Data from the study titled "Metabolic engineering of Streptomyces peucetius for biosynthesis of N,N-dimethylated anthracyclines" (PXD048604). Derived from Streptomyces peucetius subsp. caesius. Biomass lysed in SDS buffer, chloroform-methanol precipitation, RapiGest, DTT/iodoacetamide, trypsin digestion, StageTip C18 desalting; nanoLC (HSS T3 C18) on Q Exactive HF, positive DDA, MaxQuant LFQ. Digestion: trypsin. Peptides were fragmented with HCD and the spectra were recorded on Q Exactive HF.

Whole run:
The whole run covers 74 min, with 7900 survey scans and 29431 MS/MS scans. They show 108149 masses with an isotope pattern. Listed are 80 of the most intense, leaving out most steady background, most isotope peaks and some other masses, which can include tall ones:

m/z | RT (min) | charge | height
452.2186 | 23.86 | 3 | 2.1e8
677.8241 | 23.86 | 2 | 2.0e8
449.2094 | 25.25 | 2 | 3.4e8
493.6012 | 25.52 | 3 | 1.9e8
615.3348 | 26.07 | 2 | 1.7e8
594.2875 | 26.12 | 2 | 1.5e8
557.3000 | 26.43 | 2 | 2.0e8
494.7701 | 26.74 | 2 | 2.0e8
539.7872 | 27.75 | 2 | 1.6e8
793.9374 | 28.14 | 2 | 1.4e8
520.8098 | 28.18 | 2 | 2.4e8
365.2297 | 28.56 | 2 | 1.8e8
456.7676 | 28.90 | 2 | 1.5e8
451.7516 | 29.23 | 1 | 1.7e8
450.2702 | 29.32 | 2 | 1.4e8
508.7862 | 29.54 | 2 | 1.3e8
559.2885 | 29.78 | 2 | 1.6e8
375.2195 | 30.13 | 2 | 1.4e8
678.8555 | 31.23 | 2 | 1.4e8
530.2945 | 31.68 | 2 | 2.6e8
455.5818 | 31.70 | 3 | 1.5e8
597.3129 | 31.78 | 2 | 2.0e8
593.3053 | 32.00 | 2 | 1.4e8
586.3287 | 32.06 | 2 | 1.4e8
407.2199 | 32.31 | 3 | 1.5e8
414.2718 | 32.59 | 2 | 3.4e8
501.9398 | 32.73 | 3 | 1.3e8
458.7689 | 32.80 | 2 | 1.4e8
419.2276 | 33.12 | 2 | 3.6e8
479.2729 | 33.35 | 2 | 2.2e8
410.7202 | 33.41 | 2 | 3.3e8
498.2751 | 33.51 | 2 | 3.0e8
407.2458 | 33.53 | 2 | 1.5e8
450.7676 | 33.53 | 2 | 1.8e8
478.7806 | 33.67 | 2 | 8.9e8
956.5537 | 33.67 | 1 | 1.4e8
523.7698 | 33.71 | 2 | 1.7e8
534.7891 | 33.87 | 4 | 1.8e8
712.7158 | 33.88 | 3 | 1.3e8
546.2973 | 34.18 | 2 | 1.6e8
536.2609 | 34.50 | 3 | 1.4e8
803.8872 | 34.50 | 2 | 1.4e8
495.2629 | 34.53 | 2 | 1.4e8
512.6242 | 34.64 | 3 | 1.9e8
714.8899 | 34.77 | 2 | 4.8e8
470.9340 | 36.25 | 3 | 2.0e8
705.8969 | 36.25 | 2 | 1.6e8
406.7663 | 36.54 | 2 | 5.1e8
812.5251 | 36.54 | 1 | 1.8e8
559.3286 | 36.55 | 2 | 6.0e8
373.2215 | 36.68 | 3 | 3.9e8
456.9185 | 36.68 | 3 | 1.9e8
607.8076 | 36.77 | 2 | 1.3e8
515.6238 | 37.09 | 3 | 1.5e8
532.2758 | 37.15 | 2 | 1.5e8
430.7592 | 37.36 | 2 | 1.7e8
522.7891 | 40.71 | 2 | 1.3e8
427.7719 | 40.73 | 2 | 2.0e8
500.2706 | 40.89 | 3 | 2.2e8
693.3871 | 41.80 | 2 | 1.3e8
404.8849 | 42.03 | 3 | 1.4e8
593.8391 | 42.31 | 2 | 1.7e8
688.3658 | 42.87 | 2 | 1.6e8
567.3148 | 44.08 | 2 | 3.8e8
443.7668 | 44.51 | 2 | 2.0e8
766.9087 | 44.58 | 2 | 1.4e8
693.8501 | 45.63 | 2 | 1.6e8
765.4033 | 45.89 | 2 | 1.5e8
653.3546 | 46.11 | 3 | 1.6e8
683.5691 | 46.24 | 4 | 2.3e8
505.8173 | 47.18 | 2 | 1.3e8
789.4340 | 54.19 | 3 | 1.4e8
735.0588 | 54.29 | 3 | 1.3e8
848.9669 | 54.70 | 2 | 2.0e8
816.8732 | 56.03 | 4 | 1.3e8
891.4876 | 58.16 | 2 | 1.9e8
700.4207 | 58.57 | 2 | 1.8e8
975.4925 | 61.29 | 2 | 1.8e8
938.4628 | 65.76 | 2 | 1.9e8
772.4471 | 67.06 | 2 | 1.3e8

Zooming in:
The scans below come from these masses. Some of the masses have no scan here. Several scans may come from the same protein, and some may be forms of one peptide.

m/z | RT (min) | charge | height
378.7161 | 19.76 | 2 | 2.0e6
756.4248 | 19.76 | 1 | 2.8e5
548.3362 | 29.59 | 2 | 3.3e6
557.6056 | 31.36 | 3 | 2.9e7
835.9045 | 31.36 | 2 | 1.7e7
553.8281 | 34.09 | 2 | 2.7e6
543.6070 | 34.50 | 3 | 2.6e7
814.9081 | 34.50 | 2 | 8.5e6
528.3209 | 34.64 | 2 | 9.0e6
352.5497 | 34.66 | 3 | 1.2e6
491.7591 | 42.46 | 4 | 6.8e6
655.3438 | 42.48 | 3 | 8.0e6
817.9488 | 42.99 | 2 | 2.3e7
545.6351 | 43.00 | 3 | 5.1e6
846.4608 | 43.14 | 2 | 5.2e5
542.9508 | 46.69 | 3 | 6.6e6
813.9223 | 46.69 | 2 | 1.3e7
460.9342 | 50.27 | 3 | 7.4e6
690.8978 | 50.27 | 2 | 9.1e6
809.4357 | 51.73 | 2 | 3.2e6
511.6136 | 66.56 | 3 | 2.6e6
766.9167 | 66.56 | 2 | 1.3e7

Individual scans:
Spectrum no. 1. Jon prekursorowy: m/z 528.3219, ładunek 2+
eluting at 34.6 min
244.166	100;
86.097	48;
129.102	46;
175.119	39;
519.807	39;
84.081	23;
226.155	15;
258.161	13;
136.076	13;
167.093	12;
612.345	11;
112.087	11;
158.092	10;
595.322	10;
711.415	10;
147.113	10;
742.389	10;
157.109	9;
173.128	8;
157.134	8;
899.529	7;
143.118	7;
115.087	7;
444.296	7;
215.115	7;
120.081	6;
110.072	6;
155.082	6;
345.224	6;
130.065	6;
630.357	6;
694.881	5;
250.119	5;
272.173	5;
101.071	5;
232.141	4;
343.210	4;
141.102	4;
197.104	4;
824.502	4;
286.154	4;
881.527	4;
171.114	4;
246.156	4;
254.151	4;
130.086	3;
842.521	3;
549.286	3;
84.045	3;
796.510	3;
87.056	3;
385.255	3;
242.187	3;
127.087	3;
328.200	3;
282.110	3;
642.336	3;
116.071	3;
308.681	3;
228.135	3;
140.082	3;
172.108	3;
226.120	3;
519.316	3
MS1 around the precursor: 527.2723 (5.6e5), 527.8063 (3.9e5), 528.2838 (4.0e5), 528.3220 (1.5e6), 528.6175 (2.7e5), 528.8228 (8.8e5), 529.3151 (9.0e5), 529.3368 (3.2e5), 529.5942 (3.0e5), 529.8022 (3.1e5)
Peaks accounted for: y1 +R 175.12 | y2 +G 232.14 | y3 +I 345.22 | y4 +V 444.30 | y6 +GE 630.36 | y8 +LV 842.52 | y9 +G 899.53 | b6 612.35 | b7 +V 711.42 | b8 +I 824.50 | b9 +G 881.53 | y1-18 157.11 | y1-17 158.09 | y2-17 215.12 | y3-17 328.20 | b2-17 197.10 | b6-17 595.32 | a8 796.51 | prec-18^2 519.32 | prec-17^2 519.81 | E-18 immonium 84.05 | L/I immonium 86.10 | R-17 immonium 112.09
Proposed peptide: RGLVGEVIGR
Estimated probability: 0.99

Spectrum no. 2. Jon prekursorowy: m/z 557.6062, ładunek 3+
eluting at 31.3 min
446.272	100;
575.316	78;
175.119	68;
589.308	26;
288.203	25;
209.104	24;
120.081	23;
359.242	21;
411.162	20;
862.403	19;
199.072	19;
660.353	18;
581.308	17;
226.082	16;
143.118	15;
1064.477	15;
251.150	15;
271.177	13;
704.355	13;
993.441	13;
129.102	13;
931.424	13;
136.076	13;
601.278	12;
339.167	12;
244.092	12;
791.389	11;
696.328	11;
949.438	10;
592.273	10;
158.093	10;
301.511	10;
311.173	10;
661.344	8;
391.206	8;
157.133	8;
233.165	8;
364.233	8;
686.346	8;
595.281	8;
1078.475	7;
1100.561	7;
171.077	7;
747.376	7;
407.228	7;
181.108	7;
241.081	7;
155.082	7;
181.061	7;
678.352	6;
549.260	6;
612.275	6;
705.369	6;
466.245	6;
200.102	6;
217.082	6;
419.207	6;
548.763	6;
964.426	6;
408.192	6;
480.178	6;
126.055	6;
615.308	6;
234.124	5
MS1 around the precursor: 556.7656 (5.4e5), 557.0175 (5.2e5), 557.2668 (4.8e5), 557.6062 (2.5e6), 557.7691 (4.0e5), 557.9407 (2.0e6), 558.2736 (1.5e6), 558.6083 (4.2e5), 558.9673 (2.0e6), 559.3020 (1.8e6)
Peaks accounted for: y1 +R 175.12 | y2 +I 288.20 | y3 +A 359.24 | y4 +S 446.27 | y5 +E 575.32 | y6 +E 704.36 | y7 +S 791.39 | y9 +SD 993.44 | y10 +A 1064.48 | y11^2 +H 601.28 | b2 +EN 244.09 | b6 678.35 | y1-17 158.09 | y2-17 271.18 | y6-18 686.35 | y11-18^2 592.27 | b2-18 226.08 | b3-18 339.17 | b5-18 589.31 | b6-18 660.35 | b7-18 747.38 | b8-18 862.40 | b9-18 949.44 | b10-18 1078.48 | internal-HA-28 181.11 | internal-SE-18 199.07 | internal-HA 209.10 | internal-SE 217.08 | internal-IH 251.15 | internal-LIH 364.23 | internal-HASD 411.16
Proposed peptide: ENLIHASDSEESAIR
Estimated probability: 0.99

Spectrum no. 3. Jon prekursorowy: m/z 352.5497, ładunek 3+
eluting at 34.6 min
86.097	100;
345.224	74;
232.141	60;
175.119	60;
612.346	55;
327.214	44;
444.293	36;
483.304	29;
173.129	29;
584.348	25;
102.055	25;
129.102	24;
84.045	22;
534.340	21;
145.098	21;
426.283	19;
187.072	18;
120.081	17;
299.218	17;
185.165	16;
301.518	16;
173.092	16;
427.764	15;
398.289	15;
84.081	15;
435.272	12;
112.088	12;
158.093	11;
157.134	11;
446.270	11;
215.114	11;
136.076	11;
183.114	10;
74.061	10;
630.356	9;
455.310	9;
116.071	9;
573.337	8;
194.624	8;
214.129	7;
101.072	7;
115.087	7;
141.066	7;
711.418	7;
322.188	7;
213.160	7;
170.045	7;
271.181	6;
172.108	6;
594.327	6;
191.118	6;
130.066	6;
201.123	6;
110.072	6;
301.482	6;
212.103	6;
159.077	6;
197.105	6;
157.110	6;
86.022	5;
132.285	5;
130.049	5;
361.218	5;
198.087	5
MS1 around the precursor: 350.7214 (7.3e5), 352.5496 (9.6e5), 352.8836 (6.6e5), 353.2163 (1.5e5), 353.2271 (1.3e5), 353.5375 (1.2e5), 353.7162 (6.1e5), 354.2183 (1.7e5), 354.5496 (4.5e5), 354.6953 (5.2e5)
Same neutral mass as scan 1, at another charge and at about the same time. Recurring here: scan 1's b6, b7, y1, y2, y3, y4 and y6.
Peaks accounted for: y1 +R 175.12 | y2 +G 232.14 | y3 +I 345.22 | y4 +V 444.29 | y5 +E 573.34 | y6 +G 630.36 | b2 +RG 214.13 | b3 +L 327.21 | b4 +V 426.28 | b5 +G 483.30 | b6 +E 612.35 | b7 +V 711.42 | y1-18 157.11 | y1-17 158.09 | y2-17 215.11 | b2-17 197.11 | a3 299.22 | a4 398.29 | a5 455.31 | a6 584.35 | internal-GE-28 159.08 | internal-LV-28 185.17 | internal-GE 187.07 | internal-LV 213.16 | E-18 immonium 84.05 | L/I immonium 86.10 | E immonium 102.06 | R-17 immonium 112.09
Proposed peptide: RGLVGEVIGR
Estimated probability: 0.99

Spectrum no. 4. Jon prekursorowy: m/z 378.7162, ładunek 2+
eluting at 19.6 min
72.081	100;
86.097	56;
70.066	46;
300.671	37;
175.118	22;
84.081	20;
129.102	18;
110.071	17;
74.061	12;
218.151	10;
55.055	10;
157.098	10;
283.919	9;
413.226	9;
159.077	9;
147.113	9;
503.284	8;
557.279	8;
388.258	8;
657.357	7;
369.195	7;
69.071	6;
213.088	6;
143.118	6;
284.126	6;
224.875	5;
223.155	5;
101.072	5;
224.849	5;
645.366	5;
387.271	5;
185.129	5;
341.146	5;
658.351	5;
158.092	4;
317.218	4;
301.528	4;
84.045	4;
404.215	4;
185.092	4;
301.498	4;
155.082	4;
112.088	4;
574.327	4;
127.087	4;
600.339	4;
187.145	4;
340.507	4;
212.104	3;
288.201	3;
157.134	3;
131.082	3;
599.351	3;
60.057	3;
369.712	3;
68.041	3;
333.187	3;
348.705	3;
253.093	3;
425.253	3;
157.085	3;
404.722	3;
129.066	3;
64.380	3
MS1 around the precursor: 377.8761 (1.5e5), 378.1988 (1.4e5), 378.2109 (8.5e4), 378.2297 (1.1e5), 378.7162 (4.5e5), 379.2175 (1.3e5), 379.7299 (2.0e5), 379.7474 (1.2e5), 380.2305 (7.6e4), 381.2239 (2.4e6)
Peaks accounted for: y1 +K 147.11 | y2 +A 218.15 | y3 +V 317.22 | y4 +A 388.26 | y5 +D 503.28 | y6 +P 600.34 | y6^2 300.67 | y7 +G 657.36 | b2 +VG 157.10 | a2 129.10 | prec-18^2 369.71 | internal-GP-28 127.09 | internal-GP 155.08 | internal-PD-28 185.09 | internal-PD 213.09 | internal-PDA 284.13 | internal-GPDA 341.15 | P immonium 70.07 | V immonium 72.08 | K-17 immonium 84.08
Proposed peptide: VGPDAVAK
Estimated probability: 0.99

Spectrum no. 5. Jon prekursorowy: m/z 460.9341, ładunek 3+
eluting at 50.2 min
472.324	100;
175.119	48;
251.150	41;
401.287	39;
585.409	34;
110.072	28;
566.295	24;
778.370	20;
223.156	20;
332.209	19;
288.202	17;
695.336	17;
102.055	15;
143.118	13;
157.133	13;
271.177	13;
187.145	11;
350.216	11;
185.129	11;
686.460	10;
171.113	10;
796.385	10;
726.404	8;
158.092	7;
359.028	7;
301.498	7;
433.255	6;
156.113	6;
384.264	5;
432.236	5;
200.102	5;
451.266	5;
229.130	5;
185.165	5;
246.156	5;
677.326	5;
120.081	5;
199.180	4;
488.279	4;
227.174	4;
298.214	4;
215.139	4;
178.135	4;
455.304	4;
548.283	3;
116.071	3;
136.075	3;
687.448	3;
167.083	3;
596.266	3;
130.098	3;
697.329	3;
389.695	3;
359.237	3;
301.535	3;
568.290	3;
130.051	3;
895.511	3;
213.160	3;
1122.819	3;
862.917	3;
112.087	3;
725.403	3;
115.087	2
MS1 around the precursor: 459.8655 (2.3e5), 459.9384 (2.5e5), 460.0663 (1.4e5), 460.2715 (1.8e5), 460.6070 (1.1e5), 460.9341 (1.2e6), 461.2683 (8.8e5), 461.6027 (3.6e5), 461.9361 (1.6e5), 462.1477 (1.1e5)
Peaks accounted for: y1 +R 175.12 | y2 +L 288.20 | y3 +L 401.29 | y4 +A 472.32 | y5 +L 585.41 | y6 +T 686.46 | b2 +HL 251.15 | b3 +V 350.22 | b4 +T 451.27 | b5 +D 566.30 | b6 +E 695.34 | b7 +T 796.39 | y1-17 158.09 | y2-17 271.18 | y3-17 384.26 | b3-18 332.21 | b4-18 433.26 | b5-18 548.28 | b6-18 677.33 | b7-18 778.37 | b7-18^2 389.70 | a2 223.16 | internal-LA-28 157.13 | internal-LA 185.13 | internal-LV-28 185.17 | internal-TL-28 187.15 | internal-LL-28 199.18 | internal-LV 213.16 | internal-TL 215.14 | internal-LL 227.17 | internal-LAL 298.21 | E immonium 102.06 | H immonium 110.07 | R-17 immonium 112.09
Proposed peptide: HLVTDETLALLR
Estimated probability: 0.99

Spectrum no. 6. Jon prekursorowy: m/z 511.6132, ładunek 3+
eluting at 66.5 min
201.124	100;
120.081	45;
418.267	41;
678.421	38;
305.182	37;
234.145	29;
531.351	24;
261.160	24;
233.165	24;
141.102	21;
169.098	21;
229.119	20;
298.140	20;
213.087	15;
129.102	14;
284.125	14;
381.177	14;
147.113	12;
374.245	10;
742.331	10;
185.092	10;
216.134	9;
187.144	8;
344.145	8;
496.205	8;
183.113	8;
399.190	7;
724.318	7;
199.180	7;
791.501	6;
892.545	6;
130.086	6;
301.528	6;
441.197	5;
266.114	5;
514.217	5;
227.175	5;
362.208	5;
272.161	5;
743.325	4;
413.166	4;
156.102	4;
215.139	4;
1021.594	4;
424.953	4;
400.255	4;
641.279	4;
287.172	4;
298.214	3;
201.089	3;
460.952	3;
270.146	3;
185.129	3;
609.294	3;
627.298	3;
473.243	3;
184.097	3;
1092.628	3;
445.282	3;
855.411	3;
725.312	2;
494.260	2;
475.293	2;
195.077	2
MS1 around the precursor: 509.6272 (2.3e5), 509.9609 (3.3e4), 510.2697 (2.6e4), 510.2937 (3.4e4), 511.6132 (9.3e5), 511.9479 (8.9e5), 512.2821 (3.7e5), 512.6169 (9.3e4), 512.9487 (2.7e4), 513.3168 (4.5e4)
Peaks accounted for: y1 +K 147.11 | y2 +S 234.15 | y3 +A 305.18 | y4 +I 418.27 | y5 +I 531.35 | y6 +F 678.42 | y7 +L 791.50 | y8 +T 892.55 | y9 +E 1021.59 | y10 +A 1092.63 | b2 +DL 229.12 | b3 +D 344.15 | b4 +P 441.20 | b6 +AE 641.28 | b7 +T 742.33 | b8 +L 855.41 | y1-18 129.10 | y1-17 130.09 | y2-18 216.13 | y3-18 287.17 | y4-18 400.26 | b7-18 724.32 | a2 201.12 | internal-PA-28 141.10 | internal-PA 169.10 | internal-DP-28 185.09 | internal-IA 185.13 | internal-TL-28 187.14 | internal-II-28 199.18 | internal-AE 201.09 | internal-DP 213.09 | internal-TL 215.14 | internal-II 227.18 | internal-LF-28 233.17 | internal-LF 261.16 | internal-IAS 272.16 | internal-DPA 284.13 | internal-PAE 298.14 | internal-IIA 298.21 | internal-TLF 362.21 | internal-LFI 374.25 | internal-PAET 399.19 | internal-DPAE 413.17 | internal-FIIA 445.28 | internal-TLFI 475.29 | F immonium 120.08
Proposed peptide: DLDPAETLFIIASK
Estimated probability: 0.99

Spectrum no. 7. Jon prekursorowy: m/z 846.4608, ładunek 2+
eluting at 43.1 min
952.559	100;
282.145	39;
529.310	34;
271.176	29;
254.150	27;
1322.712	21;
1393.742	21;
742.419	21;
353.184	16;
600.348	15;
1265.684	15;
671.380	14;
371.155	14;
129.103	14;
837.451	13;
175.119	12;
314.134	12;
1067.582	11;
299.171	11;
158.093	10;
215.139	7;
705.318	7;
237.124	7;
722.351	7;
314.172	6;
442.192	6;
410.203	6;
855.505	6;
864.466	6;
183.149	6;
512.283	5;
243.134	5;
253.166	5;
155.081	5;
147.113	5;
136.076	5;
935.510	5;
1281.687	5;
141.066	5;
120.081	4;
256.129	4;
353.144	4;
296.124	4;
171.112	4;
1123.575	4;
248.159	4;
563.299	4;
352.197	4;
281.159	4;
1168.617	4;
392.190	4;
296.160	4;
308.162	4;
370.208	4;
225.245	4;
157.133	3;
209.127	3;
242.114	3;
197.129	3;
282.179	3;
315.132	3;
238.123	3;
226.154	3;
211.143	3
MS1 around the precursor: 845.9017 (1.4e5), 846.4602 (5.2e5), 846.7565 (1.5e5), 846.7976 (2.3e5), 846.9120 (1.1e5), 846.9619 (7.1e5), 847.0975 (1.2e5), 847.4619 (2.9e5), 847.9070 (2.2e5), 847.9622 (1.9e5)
Peaks accounted for: no ion series assigned
Proposed peptide: unknown

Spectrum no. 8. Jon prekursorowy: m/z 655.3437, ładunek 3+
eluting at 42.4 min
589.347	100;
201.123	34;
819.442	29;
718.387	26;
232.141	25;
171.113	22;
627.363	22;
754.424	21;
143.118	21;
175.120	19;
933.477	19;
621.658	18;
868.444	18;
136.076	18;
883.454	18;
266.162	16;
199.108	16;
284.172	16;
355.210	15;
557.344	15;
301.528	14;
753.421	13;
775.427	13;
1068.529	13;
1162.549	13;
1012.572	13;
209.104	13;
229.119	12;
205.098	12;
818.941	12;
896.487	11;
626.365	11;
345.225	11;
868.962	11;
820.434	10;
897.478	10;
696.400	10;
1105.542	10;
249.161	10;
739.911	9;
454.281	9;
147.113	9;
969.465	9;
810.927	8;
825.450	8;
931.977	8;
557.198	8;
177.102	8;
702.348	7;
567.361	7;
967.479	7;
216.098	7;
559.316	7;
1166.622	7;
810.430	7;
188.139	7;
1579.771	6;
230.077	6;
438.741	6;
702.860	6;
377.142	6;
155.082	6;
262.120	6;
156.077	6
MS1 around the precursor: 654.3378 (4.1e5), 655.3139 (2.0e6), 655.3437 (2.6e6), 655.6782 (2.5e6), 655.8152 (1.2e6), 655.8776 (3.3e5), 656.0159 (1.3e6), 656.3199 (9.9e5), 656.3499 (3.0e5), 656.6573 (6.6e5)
Peaks accounted for: y1 +K 147.11 | y2 +H 284.17 | y3 +A 355.21 | y4 +V 454.28 | y5 +L 567.36 | y6 +E 696.40 | y7 +E 825.45 | y8 +A 896.49 | y14^2 754.42 | y15^2 +E 818.94 | y16^2 +E 883.45 | y17^2 +P 931.98 | y17^3 621.66 | b2 +TP 199.11 | b9 969.47 | b10 +V 1068.53 | y2-18 266.16 | y15-17^2 810.43 | a2 171.11 | y15-17^2 isotope 810.93
Proposed peptide: TPEEVRAEGVAEELVAHK
Estimated probability: 0.99
Probable co-eluting peptide: FGGDNTEPFLGR (2+, m/z 655.31): y1 175.12 | b2 205.10 | y2 232.14 | b3 262.12 | y3 345.23 | y5 589.35 | y6 718.39 | y7 819.44 | y8 933.48 | y11 1162.55

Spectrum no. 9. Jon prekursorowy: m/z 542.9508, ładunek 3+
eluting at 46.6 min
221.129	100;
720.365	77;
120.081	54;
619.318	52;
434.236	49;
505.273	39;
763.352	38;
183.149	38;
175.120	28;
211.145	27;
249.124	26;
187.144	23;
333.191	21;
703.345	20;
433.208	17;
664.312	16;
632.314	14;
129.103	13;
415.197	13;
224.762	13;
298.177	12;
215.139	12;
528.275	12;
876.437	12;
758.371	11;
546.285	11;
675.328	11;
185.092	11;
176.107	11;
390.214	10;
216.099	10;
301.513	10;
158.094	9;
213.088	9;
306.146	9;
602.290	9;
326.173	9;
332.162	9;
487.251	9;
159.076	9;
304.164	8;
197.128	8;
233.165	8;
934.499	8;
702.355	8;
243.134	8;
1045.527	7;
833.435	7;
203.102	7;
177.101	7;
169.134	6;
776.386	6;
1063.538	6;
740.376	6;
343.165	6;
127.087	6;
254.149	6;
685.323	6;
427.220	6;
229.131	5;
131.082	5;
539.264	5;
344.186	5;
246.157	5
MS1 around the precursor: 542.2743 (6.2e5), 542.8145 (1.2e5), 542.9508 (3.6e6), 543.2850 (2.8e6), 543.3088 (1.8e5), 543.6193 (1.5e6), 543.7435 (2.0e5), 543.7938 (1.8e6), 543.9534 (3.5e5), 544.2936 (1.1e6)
Peaks accounted for: y1 +R 175.12 | y2 +A 246.16 | y3 +S 333.19 | y4 +T 434.24 | y5 +A 505.27 | y6 +N 619.32 | y7 +T 720.37 | y9 +TI 934.50 | y10 +E 1063.54 | b2 +TF 249.12 | y1-17 158.09 | y2-17 229.13 | y6-17 602.29 | y7-18 702.36 | y7-17 703.35 | y10-18 1045.53 | b3-18 332.16 | b4-18 433.21 | b7-18 776.39 | a2 221.13 | internal-SA-28 131.08 | internal-SA 159.08 | internal-TT-18 185.09 | internal-TI-28 187.14 | internal-TI-18 197.13 | internal-TT 203.10 | internal-TI 215.14 | internal-TN 216.10 | internal-IE 243.13 | F immonium 120.08
Proposed peptide: TFTTIETITNATSAR
Estimated probability: 0.99

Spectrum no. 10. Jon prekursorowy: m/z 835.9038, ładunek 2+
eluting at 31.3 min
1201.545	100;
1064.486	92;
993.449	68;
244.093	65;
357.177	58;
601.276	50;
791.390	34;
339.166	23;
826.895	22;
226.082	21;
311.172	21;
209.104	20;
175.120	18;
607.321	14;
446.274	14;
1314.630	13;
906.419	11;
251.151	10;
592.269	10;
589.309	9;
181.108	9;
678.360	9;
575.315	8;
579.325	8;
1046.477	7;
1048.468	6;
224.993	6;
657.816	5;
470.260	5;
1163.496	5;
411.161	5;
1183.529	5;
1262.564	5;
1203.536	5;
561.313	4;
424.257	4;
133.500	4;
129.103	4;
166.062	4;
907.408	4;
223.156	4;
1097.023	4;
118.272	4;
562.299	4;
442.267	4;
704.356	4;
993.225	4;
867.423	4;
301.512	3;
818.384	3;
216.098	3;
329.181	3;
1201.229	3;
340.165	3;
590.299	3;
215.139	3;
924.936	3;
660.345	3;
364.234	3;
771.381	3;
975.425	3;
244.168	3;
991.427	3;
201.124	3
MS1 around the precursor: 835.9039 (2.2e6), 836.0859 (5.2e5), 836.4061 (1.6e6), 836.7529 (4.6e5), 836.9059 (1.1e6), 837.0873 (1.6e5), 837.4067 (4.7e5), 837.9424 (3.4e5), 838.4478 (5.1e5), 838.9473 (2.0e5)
The same neutral mass as scan 2, in a different charge state and at about the same time. The peaks in common include scan 2's y1, y4, y5, y6, y7, y9, y10 and y11^2.
Peaks accounted for: y1 +R 175.12 | y4 +SAI 446.27 | y5 +E 575.32 | y6 +E 704.36 | y7 +S 791.39 | y8 +D 906.42 | y9 +S 993.45 | y10 +A 1064.49 | y11 +H 1201.55 | y11^2 601.28 | y12 +I 1314.63 | y12^2 657.82 | y14^2 +NL 771.38 | b2 +EN 244.09 | b3 +L 357.18 | b4 +I 470.26 | b5 +H 607.32 | b6 +A 678.36 | y10-18 1046.48 | y11-18 1183.53 | y11-18^2 592.27 | b2-18 226.08 | b3-18 339.17 | b5-18 589.31 | b5-17 590.30 | b6-18 660.35 | a2 216.10 | a3 329.18 | a4 442.27 | a5 579.33 | prec-18^2 826.90 | internal-HA-28 181.11 | internal-HA 209.10 | internal-IH-28 223.16 | internal-IH 251.15 | internal-LIH 364.23 | internal-HASD 411.16
Proposed peptide: ENLIHASDSEESAIR
Estimated probability: 0.99

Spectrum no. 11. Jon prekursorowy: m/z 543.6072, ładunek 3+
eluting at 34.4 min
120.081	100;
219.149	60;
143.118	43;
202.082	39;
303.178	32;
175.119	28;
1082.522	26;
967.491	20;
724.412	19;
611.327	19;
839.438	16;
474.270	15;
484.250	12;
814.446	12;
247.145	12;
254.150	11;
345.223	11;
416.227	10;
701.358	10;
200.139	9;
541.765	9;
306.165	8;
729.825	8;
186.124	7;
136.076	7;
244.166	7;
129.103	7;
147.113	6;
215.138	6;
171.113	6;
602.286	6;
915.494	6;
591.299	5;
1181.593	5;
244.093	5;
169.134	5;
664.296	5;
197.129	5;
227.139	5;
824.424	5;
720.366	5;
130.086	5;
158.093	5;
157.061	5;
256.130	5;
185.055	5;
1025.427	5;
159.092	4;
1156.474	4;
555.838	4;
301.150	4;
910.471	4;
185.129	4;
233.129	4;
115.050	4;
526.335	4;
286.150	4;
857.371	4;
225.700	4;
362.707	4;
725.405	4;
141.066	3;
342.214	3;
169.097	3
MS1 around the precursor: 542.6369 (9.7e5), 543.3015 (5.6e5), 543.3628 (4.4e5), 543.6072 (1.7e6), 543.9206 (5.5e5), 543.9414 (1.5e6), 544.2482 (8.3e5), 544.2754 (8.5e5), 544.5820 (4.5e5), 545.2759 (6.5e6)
Peaks accounted for: y1 +R 175.12 | y3 +AV 345.22 | y4 +E 474.27 | y5 +H 611.33 | y5^2 306.17 | y6 +L 724.41 | y6^2 362.71 | y7 +D 839.44 | y8 +A 910.47 | y9 +G 967.49 | y9^2 484.25 | y10 +D 1082.52 | y10^2 541.77 | y11 +V 1181.59 | y11^2 591.30 | b2 +FV 247.15 | y1-17 158.09 | a2 219.15 | internal-AV-28 143.12 | internal-AV 171.11 | internal-SN 202.08 | internal-DGA 244.09 | internal-VSN 301.15 | F immonium 120.08
Proposed peptide: FVSNVDGADLHEAVR
Estimated probability: 0.99

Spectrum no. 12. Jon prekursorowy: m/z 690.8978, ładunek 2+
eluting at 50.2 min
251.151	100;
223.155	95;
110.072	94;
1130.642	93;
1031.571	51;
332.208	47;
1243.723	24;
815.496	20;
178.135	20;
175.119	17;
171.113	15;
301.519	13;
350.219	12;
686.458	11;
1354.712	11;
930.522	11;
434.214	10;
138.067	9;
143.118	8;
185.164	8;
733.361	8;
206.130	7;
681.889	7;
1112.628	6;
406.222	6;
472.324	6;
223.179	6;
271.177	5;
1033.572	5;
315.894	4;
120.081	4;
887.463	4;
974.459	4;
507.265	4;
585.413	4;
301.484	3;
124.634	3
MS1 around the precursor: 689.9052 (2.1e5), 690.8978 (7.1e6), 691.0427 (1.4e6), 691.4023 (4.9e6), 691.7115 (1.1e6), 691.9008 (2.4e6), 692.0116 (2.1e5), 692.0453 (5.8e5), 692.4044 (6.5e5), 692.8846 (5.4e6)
The same neutral mass as scan 5, at another charge and at about the same time. The peaks in common include scan 5's b2, b3, y1, y4, y5 and y6.
Peaks accounted for: y1 +R 175.12 | y4 +ALL 472.32 | y5 +L 585.41 | y6 +T 686.46 | y7 +E 815.50 | y8 +D 930.52 | y9 +T 1031.57 | y10 +V 1130.64 | y11 +L 1243.72 | b2 +HL 251.15 | b3 +V 350.22 | y2-17 271.18 | y10-18 1112.63 | b3-18 332.21 | a2 223.16 | prec-18^2 681.89 | H immonium 110.07
Proposed peptide: HLVTDETLALLR
Estimated probability: 0.99

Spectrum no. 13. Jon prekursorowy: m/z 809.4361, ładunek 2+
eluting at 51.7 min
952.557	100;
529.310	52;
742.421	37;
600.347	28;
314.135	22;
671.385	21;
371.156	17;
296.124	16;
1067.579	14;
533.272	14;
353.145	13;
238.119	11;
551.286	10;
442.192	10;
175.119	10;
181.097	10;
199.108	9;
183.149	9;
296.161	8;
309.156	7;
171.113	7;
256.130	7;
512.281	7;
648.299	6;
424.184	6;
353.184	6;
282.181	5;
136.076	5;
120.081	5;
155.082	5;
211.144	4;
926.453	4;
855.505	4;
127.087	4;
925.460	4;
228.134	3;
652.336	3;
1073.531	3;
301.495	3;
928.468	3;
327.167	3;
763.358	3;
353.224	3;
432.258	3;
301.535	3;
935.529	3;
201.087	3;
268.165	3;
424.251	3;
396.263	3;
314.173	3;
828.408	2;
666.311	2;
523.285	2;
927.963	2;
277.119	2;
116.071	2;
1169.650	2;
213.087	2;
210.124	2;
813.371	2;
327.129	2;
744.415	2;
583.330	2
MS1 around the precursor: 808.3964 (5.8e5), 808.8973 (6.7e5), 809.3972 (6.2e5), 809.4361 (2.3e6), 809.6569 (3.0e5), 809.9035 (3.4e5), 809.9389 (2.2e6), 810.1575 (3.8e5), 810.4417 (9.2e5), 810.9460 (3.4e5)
Peaks accounted for: y1 +R 175.12 | y4 +GSI 432.26 | y5 +P 529.31 | y6 +A 600.35 | y7 +A 671.39 | y8 +A 742.42 | y9 +I 855.51 | y10 +P 952.56 | y11 +D 1067.58 | b3 +(-17.03)-QLA 296.16 | b4 +G 353.18 | b6 +PT 551.29 | b7 +D 666.31 | b8 +P 763.36 | y5-17 512.28 | y10-17 935.53 | b6-18 533.27 | b7-18 648.30 | a3 268.17 | a6 523.29 | internal-GP-28 127.09 | internal-GP 155.08 | internal-PT-28 171.11 | internal-PT-18 181.10 | internal-PI-28 183.15 | internal-PT 199.11 | internal-PI 211.14 | internal-DP 213.09 | internal-GPT-18 238.12 | internal-GPT 256.13 | internal-PIA 282.18 | internal-PTD-18 296.12 | internal-PTD 314.14 | internal-AGPT 327.17 | internal-GPTD 371.16
Proposed peptide: (-17.03)-QLAGPTDPIAAAPGSIR
Estimated probability: 0.99

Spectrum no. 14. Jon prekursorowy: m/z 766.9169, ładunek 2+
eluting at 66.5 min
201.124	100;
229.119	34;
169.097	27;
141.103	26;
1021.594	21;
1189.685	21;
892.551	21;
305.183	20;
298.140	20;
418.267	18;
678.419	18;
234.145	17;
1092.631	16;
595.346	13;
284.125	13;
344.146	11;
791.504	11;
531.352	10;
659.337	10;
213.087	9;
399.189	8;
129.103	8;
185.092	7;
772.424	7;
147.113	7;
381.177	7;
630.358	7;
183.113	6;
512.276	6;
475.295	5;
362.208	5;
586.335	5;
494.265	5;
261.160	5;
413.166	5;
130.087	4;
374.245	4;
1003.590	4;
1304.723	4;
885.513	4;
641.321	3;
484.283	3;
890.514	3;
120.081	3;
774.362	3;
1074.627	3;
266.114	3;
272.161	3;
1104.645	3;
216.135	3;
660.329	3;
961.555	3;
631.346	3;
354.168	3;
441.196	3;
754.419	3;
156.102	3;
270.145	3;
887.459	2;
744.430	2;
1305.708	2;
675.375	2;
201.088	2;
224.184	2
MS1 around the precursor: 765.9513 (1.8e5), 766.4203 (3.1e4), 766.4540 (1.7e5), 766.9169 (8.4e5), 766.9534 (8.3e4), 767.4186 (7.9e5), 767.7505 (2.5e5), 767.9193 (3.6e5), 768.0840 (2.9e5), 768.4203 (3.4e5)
The same neutral mass as scan 6, in a different charge state and at about the same time. Recurring here: that scan's y3, y4, y5, y6, y7, y8, y9 and y10.
Peaks accounted for: y1 +K 147.11 | y2 +S 234.15 | y3 +A 305.18 | y4 +I 418.27 | y5 +I 531.35 | y6 +F 678.42 | y7 +L 791.50 | y8 +T 892.55 | y9 +E 1021.59 | y10 +A 1092.63 | y11 +P 1189.69 | y11^2 595.35 | y12 +D 1304.72 | b2 +DL 229.12 | b3 +D 344.15 | b4 +P 441.20 | y1-18 129.10 | y1-17 130.09 | y2-18 216.14 | y9-18 1003.59 | y10-18 1074.63 | y11-18^2 586.34 | a2 201.12 | internal-PA-28 141.10 | internal-PA 169.10 | internal-DP-28 185.09 | internal-AE 201.09 | internal-DP 213.09 | internal-LF 261.16 | internal-IAS 272.16 | internal-DPA 284.13 | internal-PAE 298.14 | internal-TLF 362.21 | internal-LFI 374.25 | internal-PAET 399.19 | internal-DPAE 413.17 | internal-TLFI 475.30 | internal-PAETL 512.28 | internal-PAETLF 659.34 | F immonium 120.08
Proposed peptide: DLDPAETLFIIASK
Estimated probability: 0.99

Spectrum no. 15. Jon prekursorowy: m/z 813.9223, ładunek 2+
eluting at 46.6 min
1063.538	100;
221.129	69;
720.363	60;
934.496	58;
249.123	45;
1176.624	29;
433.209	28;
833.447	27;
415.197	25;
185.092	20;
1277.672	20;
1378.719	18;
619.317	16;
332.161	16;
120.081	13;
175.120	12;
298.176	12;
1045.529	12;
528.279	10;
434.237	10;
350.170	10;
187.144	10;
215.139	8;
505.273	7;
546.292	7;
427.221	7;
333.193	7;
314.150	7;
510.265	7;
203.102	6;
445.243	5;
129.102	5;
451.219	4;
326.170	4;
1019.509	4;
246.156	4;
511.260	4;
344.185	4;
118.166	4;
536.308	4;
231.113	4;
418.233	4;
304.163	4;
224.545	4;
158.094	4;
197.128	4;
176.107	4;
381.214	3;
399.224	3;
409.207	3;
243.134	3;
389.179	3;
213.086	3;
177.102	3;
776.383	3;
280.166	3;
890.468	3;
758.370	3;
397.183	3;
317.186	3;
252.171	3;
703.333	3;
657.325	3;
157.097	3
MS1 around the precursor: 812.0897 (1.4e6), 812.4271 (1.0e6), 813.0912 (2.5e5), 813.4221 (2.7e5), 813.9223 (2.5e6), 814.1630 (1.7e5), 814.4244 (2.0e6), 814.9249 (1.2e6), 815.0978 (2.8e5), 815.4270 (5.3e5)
Same neutral mass as scan 9, at another charge and at about the same time. Shared peaks include scan 9's y1, y2, y4, y5, y6, y7, y9 and y10.
Peaks accounted for: y1 +R 175.12 | y2 +A 246.16 | y4 +TS 434.24 | y5 +A 505.27 | y6 +N 619.32 | y7 +T 720.36 | y8 +I 833.45 | y9 +T 934.50 | y10 +E 1063.54 | y11 +I 1176.62 | y12 +T 1277.67 | y13 +T 1378.72 | b2 +TF 249.12 | b3 +T 350.17 | b4 +T 451.22 | y1-17 158.09 | y7-17 703.33 | y10-18 1045.53 | b2-18 231.11 | b3-18 332.16 | b4-18 433.21 | b5-18 546.29 | b7-18 776.38 | a2 221.13 | internal-TT-18 185.09 | internal-TI-28 187.14 | internal-TI-18 197.13 | internal-TT 203.10 | internal-TI 215.14 | internal-IE 243.13 | internal-TIE-18 326.17 | internal-TIE 344.19 | F immonium 120.08
Proposed peptide: TFTTIETITNATSAR
Estimated probability: 0.99

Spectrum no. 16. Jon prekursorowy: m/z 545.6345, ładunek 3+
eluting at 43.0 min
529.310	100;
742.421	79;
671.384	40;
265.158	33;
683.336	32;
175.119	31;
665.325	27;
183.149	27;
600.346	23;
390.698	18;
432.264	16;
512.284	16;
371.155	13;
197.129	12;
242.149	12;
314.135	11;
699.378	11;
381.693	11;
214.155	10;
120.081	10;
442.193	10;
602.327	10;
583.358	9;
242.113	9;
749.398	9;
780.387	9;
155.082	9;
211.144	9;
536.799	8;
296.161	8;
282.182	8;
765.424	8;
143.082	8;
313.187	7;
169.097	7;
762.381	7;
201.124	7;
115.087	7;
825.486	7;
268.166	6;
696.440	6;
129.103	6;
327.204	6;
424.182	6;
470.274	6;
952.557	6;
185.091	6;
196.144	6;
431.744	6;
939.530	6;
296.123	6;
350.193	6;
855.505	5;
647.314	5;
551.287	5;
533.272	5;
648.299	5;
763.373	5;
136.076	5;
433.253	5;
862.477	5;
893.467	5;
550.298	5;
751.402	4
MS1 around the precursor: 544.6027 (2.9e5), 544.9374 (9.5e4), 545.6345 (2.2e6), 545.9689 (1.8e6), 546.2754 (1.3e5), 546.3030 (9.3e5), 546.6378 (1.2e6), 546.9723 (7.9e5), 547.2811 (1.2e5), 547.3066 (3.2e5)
Relative to scan 13, this peptide measures about 17.02 Da heavier. Recurring here: that scan's y1, y5, y6, y7, y8, y9 and y10. Moved by the same mass: scan 13's b3 to 313.19, b7 to 683.34, b8 to 780.39.
Peaks accounted for: y1 +R 175.12 | y5 529.31 | y5^2 265.16 | y6 +A 600.35 | y7 +A 671.38 | y8 +A 742.42 | y9 +I 855.51 | y10 +P 952.56 | b2 +QL 242.15 | b3 +A 313.19 | b7 683.34 | b8 +P 780.39 | b9 +I 893.47 | y5-17 512.28 | b3-17 296.16 | b6-18 550.30 | b6-17 551.29 | b7-18 665.33 | b8-18 762.38 | a2 214.16 | internal-AA-28 115.09 | internal-AA 143.08 | internal-GP 155.08 | internal-AP 169.10 | internal-PI-28 183.15 | internal-SI 201.12 | internal-PI 211.14 | internal-PGS 242.11 | internal-PIA 282.18 | internal-PTD-18 296.12 | internal-PTD 314.14 | internal-IAAA 327.20 | internal-GPTD 371.16
Proposed peptide: QLAGPTDPIAAAPGSIR
Estimated probability: 0.99

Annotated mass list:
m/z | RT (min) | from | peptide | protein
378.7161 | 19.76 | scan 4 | VGPDAVAK | pgi
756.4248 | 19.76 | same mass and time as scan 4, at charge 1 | VGPDAVAK | pgi
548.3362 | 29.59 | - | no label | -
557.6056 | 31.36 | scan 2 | ENLIHASDSEESAIR | ndk
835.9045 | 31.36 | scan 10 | ENLIHASDSEESAIR | ndk
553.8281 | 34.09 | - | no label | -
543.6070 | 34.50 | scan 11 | FVSNVDGADLHEAVR | pgi
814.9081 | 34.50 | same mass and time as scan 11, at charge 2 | FVSNVDGADLHEAVR | pgi
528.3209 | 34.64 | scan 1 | RGLVGEVIGR | ndk
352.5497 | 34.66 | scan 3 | RGLVGEVIGR | ndk
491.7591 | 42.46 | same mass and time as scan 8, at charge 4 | TPEEVRAEGVAEELVAHK | pgi
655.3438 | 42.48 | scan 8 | TPEEVRAEGVAEELVAHK | pgi
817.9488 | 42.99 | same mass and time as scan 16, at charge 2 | QLAGPTDPIAAAPGSIR | ndk
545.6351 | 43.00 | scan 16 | QLAGPTDPIAAAPGSIR | ndk
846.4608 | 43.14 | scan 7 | no label | -
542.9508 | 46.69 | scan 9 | TFTTIETITNATSAR | pgi
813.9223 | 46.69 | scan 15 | TFTTIETITNATSAR | pgi
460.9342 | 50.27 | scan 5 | HLVTDETLALLR | pgi
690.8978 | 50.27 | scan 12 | HLVTDETLALLR | pgi
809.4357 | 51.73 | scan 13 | (-17.03)-QLAGPTDPIAAAPGSIR | ndk
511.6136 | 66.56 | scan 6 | DLDPAETLFIIASK | pgi
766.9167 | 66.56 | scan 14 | DLDPAETLFIIASK | pgi

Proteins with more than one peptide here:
- Scans 1, 2, 3, 10, 13 and 16: 3 peptides of Nucleoside diphosphate kinase (ndk, A0ABY6I815). These scans cover residues 16-25, 88-104 and 113-127 of its 137 residues.
- Scans 4, 5, 6, 8, 9, 11, 12, 14 and 15: 6 peptides of Glucose-6-phosphate isomerase (pgi, A0ABY6IHD2). These scans cover residues 57-68, 182-225, 234-241 and 443-460 of its 549 residues.